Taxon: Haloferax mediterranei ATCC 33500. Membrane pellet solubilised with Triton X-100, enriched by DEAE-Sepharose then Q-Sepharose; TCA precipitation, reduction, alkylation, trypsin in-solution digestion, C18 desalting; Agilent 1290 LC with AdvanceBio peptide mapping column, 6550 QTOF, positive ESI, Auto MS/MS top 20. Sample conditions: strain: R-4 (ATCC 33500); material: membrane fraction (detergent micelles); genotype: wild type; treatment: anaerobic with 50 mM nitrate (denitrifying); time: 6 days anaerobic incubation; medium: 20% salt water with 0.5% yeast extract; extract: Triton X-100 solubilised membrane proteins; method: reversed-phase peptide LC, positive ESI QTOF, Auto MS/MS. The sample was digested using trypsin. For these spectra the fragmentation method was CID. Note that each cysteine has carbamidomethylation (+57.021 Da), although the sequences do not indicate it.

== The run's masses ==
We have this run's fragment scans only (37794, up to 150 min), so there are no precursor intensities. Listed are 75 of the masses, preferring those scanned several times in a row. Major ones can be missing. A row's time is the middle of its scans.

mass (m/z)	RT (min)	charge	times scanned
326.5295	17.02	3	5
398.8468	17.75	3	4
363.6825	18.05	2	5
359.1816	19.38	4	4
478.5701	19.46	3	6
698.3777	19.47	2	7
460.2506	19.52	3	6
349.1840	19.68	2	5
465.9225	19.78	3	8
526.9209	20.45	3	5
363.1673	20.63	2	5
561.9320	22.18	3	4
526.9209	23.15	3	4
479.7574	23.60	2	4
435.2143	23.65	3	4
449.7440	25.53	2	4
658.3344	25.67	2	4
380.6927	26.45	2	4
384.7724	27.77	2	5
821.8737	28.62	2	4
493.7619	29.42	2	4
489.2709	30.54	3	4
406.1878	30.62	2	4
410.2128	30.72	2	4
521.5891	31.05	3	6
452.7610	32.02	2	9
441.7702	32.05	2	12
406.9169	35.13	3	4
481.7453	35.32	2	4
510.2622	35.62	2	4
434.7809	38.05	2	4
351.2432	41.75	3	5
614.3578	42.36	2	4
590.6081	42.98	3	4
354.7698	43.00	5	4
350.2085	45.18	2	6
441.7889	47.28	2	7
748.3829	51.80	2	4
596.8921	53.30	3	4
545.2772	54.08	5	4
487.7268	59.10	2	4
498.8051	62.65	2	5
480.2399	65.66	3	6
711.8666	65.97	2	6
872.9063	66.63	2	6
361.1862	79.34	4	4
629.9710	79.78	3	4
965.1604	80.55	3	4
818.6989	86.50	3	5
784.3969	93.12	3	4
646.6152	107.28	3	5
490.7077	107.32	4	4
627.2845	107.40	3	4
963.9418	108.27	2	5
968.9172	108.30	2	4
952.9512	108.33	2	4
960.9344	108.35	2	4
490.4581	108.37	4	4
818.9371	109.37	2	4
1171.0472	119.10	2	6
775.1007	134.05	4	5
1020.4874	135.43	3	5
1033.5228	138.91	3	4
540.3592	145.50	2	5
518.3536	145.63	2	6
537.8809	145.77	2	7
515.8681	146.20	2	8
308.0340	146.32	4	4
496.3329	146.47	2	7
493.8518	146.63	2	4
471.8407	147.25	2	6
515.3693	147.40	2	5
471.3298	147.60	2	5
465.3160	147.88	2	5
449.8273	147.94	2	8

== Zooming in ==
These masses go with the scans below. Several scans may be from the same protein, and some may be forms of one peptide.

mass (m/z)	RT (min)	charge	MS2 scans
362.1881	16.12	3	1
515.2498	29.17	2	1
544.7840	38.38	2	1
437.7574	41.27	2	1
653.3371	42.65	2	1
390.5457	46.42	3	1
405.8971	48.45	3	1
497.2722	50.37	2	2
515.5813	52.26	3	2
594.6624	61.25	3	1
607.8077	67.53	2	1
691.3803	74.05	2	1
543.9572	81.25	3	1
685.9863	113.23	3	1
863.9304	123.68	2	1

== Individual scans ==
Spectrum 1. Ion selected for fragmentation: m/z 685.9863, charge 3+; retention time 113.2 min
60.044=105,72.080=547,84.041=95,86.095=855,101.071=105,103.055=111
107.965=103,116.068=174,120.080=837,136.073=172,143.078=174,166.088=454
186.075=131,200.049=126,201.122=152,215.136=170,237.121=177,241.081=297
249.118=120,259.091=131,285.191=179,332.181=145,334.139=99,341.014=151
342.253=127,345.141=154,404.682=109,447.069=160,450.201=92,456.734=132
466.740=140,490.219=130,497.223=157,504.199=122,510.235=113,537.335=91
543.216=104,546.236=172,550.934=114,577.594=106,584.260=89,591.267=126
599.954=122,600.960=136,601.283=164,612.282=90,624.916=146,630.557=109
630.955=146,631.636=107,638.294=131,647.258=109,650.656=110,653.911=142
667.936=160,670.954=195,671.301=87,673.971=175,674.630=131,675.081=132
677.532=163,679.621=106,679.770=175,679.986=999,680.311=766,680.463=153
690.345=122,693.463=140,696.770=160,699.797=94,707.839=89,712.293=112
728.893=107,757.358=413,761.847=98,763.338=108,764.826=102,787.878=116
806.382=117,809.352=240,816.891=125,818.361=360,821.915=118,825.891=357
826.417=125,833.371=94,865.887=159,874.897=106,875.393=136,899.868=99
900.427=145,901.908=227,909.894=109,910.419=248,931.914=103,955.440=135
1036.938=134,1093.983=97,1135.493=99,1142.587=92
Explained peaks: none made
Call: no confident match

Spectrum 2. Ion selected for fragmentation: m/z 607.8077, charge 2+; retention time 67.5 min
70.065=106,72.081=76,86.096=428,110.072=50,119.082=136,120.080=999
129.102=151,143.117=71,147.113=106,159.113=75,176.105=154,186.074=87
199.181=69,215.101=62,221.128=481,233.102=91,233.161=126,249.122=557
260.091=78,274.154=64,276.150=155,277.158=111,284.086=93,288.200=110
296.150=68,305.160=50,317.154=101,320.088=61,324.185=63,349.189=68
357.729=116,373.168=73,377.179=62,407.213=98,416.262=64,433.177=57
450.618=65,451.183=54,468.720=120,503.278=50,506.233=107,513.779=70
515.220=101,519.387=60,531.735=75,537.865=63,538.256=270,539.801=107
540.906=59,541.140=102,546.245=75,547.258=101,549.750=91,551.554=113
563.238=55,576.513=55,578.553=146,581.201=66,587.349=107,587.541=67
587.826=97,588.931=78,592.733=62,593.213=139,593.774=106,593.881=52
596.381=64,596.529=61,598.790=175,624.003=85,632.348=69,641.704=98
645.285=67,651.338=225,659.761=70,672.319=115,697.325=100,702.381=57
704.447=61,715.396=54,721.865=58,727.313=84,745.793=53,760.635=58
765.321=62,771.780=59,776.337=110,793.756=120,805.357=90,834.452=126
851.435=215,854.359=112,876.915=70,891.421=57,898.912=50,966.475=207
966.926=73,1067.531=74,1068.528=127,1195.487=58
Explained peaks: y1 +K at 147.113 | y4 +FDE at 538.256 | y5 +L at 651.338 | y7 +SI at 851.435 | y8 +D at 966.475 | y9 +T at 1067.531 | b2 +FT at 249.122 | b4 +DS at 451.183 | y1-H2O at 129.102 | y3-H2O at 373.168 | b4-H2O at 433.177 | b5-H2O at 546.245 | a2 at 221.128 | p-H2O 2+ at 598.790 | immonium L/I at 86.096 | immonium F at 120.080
Call: FTDSILFDEK (prob. 90%)

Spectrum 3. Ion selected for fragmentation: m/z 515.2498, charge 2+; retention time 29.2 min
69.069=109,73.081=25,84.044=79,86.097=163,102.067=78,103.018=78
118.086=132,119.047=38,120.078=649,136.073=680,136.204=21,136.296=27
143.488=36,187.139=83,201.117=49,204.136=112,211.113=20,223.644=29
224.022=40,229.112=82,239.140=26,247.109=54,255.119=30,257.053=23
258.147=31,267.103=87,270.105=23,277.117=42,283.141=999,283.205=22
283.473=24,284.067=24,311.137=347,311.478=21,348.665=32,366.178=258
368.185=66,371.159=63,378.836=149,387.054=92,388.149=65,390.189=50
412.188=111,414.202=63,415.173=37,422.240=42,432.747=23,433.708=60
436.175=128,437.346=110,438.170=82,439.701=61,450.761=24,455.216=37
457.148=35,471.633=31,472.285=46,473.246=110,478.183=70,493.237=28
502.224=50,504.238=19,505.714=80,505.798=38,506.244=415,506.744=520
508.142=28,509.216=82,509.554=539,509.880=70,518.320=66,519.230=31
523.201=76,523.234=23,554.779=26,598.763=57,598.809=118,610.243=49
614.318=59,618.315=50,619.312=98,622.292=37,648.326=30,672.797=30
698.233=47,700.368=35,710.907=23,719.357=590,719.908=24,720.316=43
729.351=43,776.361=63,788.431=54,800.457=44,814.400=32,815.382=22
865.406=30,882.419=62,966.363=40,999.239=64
Explained peaks: y5 at 618.315 | y6 +T at 719.357 | y7 +Y at 882.419 | b2 +FY at 311.137 | b3 +T at 412.188 | y2-H2O at 258.147 | y4-NH3 at 502.224 | y7-NH3 at 865.406 | b4-H2O at 493.237 | b5-H2O at 622.292 | a2 at 283.141 | p-H2O 2+ at 506.244 | p-NH3 2+ at 506.744 | immonium E-H2O at 84.044 | immonium F at 120.078 | immonium Y at 136.073
Call: FYTVENEK (prob. 70%)

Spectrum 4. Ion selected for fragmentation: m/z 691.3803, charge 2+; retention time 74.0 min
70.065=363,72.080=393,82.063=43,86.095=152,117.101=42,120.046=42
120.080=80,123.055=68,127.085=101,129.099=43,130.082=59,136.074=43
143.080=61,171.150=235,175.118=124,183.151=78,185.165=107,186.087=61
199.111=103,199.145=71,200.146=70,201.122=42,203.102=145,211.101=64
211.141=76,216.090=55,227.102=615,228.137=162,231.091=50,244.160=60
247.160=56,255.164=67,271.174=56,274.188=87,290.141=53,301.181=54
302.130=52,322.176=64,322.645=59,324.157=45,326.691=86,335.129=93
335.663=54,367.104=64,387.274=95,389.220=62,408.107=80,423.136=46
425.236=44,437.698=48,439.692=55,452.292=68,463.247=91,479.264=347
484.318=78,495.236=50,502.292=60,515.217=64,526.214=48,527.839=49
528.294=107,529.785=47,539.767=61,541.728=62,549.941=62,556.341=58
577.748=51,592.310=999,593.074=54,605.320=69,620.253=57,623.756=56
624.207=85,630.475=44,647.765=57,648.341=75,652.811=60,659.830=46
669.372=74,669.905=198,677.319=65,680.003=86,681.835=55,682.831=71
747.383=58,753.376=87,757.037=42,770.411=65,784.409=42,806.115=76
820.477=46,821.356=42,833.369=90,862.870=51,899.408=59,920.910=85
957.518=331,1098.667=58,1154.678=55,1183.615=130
Explained peaks: y1 +R at 175.118 | y2 +V at 274.188 | y3 +L at 387.274 | y6 +NMD at 747.383 | y8 +PI at 957.518 | y8 2+ at 479.264 | y10 +PE at 1183.615 | y10 2+ at 592.310 | b2 +VV at 199.145 | b4 +PE at 425.236 | a2 at 171.150 | int(PEP) at 324.157 | immonium P at 70.065 | immonium V at 72.080 | immonium L/I at 86.095
Call: VVPEPINMDLVR (prob. 99%)

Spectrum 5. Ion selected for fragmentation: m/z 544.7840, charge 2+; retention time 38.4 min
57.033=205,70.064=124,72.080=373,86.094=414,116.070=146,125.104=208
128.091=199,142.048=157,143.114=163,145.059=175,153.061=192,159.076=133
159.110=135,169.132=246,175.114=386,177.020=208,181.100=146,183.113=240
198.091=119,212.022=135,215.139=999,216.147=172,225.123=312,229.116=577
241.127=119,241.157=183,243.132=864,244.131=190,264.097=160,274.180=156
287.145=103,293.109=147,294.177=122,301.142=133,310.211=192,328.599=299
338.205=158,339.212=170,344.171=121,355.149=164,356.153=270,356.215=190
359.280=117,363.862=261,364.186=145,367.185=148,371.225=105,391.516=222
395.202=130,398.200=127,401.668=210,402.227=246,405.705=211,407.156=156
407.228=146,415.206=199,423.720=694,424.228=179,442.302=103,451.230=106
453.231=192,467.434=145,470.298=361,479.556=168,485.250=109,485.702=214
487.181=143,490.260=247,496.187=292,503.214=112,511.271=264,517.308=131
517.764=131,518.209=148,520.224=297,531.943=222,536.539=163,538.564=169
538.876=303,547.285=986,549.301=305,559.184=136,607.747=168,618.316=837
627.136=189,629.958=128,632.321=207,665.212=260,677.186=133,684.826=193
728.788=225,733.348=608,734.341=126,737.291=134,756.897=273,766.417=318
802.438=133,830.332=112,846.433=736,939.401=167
Explained peaks: y4 at 490.260 | y5 +G at 547.285 | y6 +A at 618.316 | y7 +D at 733.348 | y8 +L at 846.433 | y8 2+ at 423.720 | b2 +EI at 243.132 | b3 +L at 356.215 | y8-NH3 2+ at 415.206 | b2-H2O at 225.123 | b3-H2O at 338.205 | b4-H2O at 453.231 | a2 at 215.139 | immonium V at 72.080 | immonium L/I at 86.094
Call: EILDAGSEVR (prob. 99%)

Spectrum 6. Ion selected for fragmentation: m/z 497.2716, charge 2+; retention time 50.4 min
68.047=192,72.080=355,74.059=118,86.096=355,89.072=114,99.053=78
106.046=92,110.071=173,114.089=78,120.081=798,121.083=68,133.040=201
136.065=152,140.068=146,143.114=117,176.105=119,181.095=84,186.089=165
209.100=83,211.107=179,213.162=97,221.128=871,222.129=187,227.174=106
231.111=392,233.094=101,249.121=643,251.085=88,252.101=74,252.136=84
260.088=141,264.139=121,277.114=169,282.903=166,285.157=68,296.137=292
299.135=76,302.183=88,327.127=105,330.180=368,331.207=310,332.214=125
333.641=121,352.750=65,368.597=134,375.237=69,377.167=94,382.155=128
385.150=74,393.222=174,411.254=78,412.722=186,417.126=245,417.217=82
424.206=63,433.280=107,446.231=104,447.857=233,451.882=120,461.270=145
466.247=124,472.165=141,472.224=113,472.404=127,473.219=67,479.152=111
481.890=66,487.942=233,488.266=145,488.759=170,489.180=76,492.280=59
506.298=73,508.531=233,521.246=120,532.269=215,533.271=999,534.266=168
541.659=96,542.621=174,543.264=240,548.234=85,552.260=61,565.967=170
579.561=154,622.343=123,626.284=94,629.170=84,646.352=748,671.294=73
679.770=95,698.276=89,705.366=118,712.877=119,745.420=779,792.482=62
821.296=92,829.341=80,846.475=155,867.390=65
Explained peaks: y3 +GVR at 331.207 | y4 +D at 446.231 | y5 +S at 533.271 | y6 +L at 646.352 | y7 +V at 745.420 | y8 +T at 846.475 | b2 +FT at 249.121 | b4 +VL at 461.270 | b2-H2O at 231.111 | b3-H2O at 330.180 | a2 at 221.128 | a4 at 433.280 | p-H2O 2+ at 488.266 | p-NH3 2+ at 488.759 | int(SDG) at 260.088 | immonium V at 72.080 | immonium T at 74.059 | immonium L/I at 86.096 | immonium F at 120.081 | a2 iso1 at 222.129
Call: FTVLSDGVR (prob. 99%)

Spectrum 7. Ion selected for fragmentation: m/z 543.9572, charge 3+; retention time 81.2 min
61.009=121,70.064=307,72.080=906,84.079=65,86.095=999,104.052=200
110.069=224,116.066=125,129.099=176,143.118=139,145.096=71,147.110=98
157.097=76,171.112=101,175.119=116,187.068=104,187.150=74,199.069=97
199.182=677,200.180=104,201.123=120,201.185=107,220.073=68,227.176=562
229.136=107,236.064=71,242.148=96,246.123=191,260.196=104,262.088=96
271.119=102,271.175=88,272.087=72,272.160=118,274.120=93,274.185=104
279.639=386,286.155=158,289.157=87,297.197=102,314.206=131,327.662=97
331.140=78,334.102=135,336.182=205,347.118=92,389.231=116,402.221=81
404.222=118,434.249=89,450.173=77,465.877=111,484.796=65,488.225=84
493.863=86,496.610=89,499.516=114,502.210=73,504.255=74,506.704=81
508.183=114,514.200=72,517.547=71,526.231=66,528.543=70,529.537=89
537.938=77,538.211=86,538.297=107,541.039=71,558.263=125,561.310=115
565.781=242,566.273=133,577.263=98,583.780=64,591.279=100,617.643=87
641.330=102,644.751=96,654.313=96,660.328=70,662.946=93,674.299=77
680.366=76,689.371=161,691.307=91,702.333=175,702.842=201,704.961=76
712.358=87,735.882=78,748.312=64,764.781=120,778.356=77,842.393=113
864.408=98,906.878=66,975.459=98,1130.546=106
Explained peaks: y1 +K at 147.110 | y2 +I at 260.196 | y5 +HDE at 641.330 | y6 +A at 712.358 | y10 at 1130.546 | y10 2+ at 565.781 | y12 2+ +SW at 702.333 | b2 +LL at 227.176 | b3 +S at 314.206 | a2 at 199.182 | p-H2O 3+ at 537.938 | int(SWG) at 331.140 | immonium V at 72.080 | immonium L/I at 86.095 | immonium H at 110.069
Call: LLSWGVFDAHDEIK (prob. 90%)

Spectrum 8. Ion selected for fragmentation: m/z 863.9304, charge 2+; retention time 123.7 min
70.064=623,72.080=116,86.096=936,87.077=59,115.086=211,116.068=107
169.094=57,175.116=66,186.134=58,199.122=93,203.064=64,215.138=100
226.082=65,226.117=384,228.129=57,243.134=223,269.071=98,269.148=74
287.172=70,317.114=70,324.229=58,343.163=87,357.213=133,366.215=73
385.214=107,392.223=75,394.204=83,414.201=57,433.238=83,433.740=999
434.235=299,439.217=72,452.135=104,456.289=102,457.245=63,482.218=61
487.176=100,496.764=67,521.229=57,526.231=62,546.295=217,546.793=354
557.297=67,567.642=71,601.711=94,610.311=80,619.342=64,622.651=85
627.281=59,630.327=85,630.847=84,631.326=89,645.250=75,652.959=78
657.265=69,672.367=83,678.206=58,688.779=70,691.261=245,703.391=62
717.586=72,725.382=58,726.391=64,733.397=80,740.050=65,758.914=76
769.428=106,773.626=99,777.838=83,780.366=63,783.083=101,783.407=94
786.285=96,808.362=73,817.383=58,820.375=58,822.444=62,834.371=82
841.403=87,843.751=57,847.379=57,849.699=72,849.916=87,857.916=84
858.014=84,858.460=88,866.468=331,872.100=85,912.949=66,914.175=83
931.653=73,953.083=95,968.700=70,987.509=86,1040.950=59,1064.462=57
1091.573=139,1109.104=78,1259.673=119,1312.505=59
Explained peaks: none made
Call: not identified

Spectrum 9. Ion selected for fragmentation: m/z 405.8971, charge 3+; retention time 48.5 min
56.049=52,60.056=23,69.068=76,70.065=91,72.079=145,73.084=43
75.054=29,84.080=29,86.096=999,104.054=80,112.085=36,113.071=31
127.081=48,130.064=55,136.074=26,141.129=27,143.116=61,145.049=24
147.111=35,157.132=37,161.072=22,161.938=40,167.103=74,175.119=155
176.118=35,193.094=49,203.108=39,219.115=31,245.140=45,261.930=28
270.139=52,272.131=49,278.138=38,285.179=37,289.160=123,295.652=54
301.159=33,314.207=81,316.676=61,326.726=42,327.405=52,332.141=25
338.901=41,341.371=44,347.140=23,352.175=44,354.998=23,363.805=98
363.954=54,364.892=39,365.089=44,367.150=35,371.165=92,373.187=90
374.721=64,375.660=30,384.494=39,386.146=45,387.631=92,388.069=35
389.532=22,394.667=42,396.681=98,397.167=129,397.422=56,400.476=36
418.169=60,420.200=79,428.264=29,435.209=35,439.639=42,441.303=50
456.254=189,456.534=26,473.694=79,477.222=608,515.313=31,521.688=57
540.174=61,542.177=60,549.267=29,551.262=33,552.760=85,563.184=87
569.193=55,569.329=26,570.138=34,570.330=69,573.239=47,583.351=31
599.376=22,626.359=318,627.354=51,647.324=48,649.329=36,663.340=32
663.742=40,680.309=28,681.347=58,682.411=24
Explained peaks: y1 +R at 175.119 | y2 +N at 289.160 | y3 +M at 420.200 | y4 +G at 477.222 | y5 2+ +I at 295.652 | y6 +G at 647.324 | b4 at 456.254 | b6 +LG at 626.359 | y2-NH3 at 272.131 | immonium L/I at 86.096 | immonium M at 104.054
Call: RLGELGIGMNR (prob. 90%)

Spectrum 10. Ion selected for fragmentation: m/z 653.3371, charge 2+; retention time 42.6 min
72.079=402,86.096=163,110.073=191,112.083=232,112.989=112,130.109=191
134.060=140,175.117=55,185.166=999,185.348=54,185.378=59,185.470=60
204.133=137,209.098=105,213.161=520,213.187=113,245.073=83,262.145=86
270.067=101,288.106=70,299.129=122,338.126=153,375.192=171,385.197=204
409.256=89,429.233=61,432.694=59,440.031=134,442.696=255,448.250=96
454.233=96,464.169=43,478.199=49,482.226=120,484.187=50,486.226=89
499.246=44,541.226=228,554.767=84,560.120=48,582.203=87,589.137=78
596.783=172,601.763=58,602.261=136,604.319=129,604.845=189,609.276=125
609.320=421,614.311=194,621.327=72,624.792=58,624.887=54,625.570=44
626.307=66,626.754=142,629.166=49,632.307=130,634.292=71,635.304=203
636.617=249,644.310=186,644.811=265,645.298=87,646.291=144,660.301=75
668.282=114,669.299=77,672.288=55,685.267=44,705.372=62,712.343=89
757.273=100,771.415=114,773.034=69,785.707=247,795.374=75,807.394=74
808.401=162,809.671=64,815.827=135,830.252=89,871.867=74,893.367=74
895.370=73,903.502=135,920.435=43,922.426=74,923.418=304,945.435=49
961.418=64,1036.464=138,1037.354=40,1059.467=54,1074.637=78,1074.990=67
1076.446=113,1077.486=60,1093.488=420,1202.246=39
Explained peaks: y1 +R at 175.117 | y3 +AE at 375.192 | y5 +FV at 621.327 | y7 +GE at 807.394 | y8 +D at 922.426 | y9 +N at 1036.464 | y10 +G at 1093.488 | y11 2+ +V at 596.783 | b2 +LV at 213.161 | b5 +GND at 499.246 | y5-NH3 at 604.319 | y10-NH3 at 1076.446 | b5-NH3 at 482.226 | b7-NH3 at 668.282 | a2 at 185.166 | p-H2O 2+ at 644.310 | p-NH3 2+ at 644.811 | immonium V at 72.079 | immonium L/I at 86.096
Call: LVGNDGEFVAER (prob. 90%)

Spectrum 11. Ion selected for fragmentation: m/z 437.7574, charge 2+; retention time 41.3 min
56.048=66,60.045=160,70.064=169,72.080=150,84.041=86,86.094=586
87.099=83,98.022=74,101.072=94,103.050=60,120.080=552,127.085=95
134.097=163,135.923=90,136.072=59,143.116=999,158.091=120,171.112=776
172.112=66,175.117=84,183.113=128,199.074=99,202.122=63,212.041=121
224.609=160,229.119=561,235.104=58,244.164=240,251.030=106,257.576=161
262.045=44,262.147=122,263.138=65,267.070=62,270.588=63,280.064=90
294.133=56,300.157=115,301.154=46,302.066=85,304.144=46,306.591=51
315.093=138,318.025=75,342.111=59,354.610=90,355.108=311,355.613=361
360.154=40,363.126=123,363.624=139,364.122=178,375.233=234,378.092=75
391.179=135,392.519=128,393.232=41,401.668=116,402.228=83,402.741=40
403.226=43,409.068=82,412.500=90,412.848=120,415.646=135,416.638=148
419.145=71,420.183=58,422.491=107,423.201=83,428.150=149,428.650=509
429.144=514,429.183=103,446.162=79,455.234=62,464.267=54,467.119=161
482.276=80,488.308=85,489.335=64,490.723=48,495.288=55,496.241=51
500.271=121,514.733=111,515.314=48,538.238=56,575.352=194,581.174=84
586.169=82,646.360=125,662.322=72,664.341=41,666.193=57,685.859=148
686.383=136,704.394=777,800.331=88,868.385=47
Explained peaks: y1 +R at 175.117 | y2 +S at 262.147 | y3 +L at 375.233 | y5 +SL at 575.352 | y6 +E at 704.394 | y7 2+ +V at 402.228 | b2 +AV at 171.112 | b3 +E at 300.157 | b5 +SL at 500.271 | y1-NH3 at 158.091 | y6-H2O at 686.383 | y7-H2O 2+ at 393.232 | a2 at 143.116 | immonium S at 60.045 | immonium V at 72.080 | immonium L/I at 86.094
Call: AVESLLSR (prob. 99%)

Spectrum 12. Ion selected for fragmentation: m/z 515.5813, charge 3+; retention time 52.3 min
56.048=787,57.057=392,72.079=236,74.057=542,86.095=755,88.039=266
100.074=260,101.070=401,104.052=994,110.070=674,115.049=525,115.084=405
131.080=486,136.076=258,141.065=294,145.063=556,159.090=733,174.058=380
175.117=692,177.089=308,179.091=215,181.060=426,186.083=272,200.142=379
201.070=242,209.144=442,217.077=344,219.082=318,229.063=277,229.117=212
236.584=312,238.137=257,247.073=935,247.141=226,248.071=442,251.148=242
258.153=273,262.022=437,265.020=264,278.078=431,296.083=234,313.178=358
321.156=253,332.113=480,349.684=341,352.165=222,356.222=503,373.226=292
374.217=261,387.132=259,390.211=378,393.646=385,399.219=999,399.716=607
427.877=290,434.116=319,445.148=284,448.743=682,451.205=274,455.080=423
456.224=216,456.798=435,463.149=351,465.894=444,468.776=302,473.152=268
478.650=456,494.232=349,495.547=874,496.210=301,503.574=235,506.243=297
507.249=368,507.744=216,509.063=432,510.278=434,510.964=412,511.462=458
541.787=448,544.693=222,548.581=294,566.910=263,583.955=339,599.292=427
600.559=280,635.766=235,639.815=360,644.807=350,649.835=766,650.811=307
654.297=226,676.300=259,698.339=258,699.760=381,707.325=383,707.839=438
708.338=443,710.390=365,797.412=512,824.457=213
Explained peaks: y1 +R at 175.117 | y3 +PT at 373.226 | y4 +H at 510.278 | y6 +TV at 710.390 | y7 +S at 797.412 | y7 2+ at 399.219 | y8 2+ +V at 448.743 | y9 2+ +W at 541.787 | y10 2+ +D at 599.292 | y11 2+ +T at 649.835 | y12 2+ +D at 707.325 | b2 +MD at 247.073 | b4 +TD at 463.149 | y2-H2O at 258.153 | y7-H2O 2+ at 390.211 | y12-H2O 2+ at 698.339 | b2-H2O at 229.063 | a2 at 219.082 | immonium V at 72.079 | immonium D at 88.039 | immonium M at 104.052 | immonium H at 110.070 | immonium W at 159.090
Call: MDTDWVSTVHPTR (prob. 99%)

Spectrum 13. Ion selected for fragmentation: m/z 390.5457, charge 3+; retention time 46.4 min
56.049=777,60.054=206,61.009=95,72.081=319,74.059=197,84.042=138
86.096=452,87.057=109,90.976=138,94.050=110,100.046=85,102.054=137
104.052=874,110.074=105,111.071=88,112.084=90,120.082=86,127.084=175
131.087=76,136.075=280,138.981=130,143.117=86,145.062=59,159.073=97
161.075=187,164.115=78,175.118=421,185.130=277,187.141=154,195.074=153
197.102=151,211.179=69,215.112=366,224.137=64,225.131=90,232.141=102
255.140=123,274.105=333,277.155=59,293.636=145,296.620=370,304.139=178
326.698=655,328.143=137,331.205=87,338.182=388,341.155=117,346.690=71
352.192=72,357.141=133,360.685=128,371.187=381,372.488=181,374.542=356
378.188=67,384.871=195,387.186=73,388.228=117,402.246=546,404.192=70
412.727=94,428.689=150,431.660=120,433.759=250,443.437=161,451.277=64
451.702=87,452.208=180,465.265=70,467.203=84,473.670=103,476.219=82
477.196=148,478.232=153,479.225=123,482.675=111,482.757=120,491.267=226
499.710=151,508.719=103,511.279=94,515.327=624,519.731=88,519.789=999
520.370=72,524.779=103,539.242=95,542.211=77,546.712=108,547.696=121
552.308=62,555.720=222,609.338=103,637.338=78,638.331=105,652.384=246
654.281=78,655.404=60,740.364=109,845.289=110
Explained peaks: y1 +R at 175.118 | y2 +G at 232.141 | y3 +V at 331.205 | y4 +A at 402.246 | y5 +L at 515.327 | y6 +H at 652.384 | y6 2+ at 326.698 | y8 2+ +TI at 433.759 | y9 2+ +D at 491.267 | y10 2+ +G at 519.789 | b6 2+ at 328.143 | y2-NH3 at 215.112 | y9-NH3 2+ at 482.757 | y10-NH3 2+ at 511.279 | a2 at 161.075 | p-NH3 3+ at 384.871 | int(GDTI) at 387.186 | immonium V at 72.081 | immonium T at 74.059 | immonium L/I at 86.096 | immonium M at 104.052 | immonium H at 110.074
Call: MGDTIHLAVGR (prob. 90%)

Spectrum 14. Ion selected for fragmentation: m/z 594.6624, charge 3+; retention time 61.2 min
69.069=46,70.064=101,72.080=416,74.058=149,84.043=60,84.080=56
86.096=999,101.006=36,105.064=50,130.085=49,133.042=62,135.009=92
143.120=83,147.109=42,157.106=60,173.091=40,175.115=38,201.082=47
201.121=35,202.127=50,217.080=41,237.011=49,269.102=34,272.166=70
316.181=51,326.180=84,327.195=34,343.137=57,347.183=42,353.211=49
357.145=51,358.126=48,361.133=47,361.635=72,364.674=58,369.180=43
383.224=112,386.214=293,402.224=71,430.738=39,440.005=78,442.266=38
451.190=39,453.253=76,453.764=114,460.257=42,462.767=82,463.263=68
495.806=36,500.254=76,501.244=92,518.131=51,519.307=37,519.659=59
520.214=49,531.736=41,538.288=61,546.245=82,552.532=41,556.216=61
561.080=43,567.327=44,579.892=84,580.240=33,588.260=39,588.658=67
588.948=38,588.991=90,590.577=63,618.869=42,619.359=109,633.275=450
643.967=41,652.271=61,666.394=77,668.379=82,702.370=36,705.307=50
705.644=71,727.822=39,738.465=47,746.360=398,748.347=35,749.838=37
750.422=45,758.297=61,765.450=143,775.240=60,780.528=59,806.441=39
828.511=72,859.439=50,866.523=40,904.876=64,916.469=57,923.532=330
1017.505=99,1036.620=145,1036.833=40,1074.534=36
Explained peaks: y3 +PNR at 386.214 | y4 +C at 546.245 | y5 +S at 633.275 | y6 +I at 746.360 | y7 +I at 859.439 | y8 +G at 916.469 | y9 +T at 1017.505 | b5 at 567.327 | b6 +V at 666.394 | b7 +V at 765.450 | b8 +T at 866.523 | b9 +G at 923.532 | b10 +I at 1036.620 | b12 2+ +IS at 618.869 | y6-H2O 2+ at 364.674 | y9-H2O 2+ at 500.254 | b9-NH3 2+ at 453.764 | p-H2O 3+ at 588.658 | p-NH3 3+ at 588.991 | int(VT) at 201.121 | immonium P at 70.064 | immonium V at 72.080 | immonium L/I at 86.096 | immonium C(cam) at 133.042
Call: VVRPDVVTGIISCPNR (prob. 99%)

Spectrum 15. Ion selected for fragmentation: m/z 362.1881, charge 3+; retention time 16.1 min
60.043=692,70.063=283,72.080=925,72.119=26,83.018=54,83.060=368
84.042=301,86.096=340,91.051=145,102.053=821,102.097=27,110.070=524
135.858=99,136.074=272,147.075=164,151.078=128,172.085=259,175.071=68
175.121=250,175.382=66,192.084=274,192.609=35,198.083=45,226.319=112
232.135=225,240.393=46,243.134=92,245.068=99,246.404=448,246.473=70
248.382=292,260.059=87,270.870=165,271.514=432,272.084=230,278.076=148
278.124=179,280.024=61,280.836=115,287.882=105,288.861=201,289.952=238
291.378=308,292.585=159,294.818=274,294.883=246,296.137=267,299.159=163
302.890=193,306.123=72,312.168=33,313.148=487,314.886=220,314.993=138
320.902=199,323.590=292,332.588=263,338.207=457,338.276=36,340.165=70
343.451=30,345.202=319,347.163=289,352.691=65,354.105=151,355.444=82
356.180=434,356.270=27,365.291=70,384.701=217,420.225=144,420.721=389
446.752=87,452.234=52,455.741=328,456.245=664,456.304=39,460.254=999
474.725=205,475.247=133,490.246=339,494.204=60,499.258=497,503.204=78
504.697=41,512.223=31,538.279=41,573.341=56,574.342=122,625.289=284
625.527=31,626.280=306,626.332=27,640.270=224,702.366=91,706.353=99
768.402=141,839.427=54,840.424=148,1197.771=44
Explained peaks: y1 +R at 175.121 | y4 +VEG at 460.254 | y5 +L at 573.341 | y6 +E at 702.366 | y7 +H at 839.427 | y7 2+ at 420.225 | y8 2+ +A at 455.741 | y9 2+ +S at 499.258 | b2 +SS at 175.071 | b4 2+ +AH at 192.084 | b6 +EL at 625.289 | b6 2+ at 313.148 | y9-H2O 2+ at 490.246 | b5-H2O at 494.204 | b7-H2O at 706.353 | a2 at 147.075 | p-H2O 3+ at 356.180 | int(SAH-H2O) at 278.124 | int(SAH) at 296.137 | immonium S at 60.043 | immonium V at 72.080 | immonium L/I at 86.096 | immonium H at 110.070
Call: SSAHELVEGR (prob. 99%)

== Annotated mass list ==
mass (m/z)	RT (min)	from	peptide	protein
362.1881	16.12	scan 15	SSAHELVEGR	Glycosyl transferase family 1 (I3R2Q7)
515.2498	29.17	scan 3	FYTVENEK (uncertain)	ssf, if the peptide is right
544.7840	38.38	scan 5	EILDAGSEVR	ampS
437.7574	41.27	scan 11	AVESLLSR	SAM-dependent methyltransferase (I3R3Q0)
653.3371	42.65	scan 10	LVGNDGEFVAER	trxB
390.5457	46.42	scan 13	MGDTIHLAVGR	ampS
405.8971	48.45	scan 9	RLGELGIGMNR	ampS
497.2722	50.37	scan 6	FTVLSDGVR	pyrI
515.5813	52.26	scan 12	MDTDWVSTVHPTR	ampS
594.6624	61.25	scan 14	VVRPDVVTGIISCPNR	pyrI
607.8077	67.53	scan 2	FTDSILFDEK	ampS
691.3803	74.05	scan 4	VVPEPINMDLVR	Glycosyl transferase family 1 (I3R2Q7)
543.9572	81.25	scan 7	LLSWGVFDAHDEIK	SAM-dependent methyltransferase (I3R3Q0)
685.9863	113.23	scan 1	no label	-
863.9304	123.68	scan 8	no label	-

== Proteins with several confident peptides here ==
- Scans 2, 5, 9, 12 and 13: 5 peptides of Aminopeptidase (ampS, I3R5R4). These scans cover residues 123-135, 172-181, 279-289 and 294-314 of its 366 residues.
- Scans 4 and 15: 2 peptides of Glycosyl transferase family 1 (HFX_0794, I3R2Q7). These scans cover residues 159-170 and 286-295 of its 352 residues.
- Scans 6 and 14: 2 peptides of Aspartate carbamoyltransferase regulatory chain (pyrI, I3R4R7). These scans cover residues 98-113 and 127-135 of its 155 residues.
- Scans 7 and 11: 2 peptides of SAM-dependent methyltransferase (HFX_1144, I3R3Q0). These scans cover residues 63-76 and 158-165 of its 301 residues.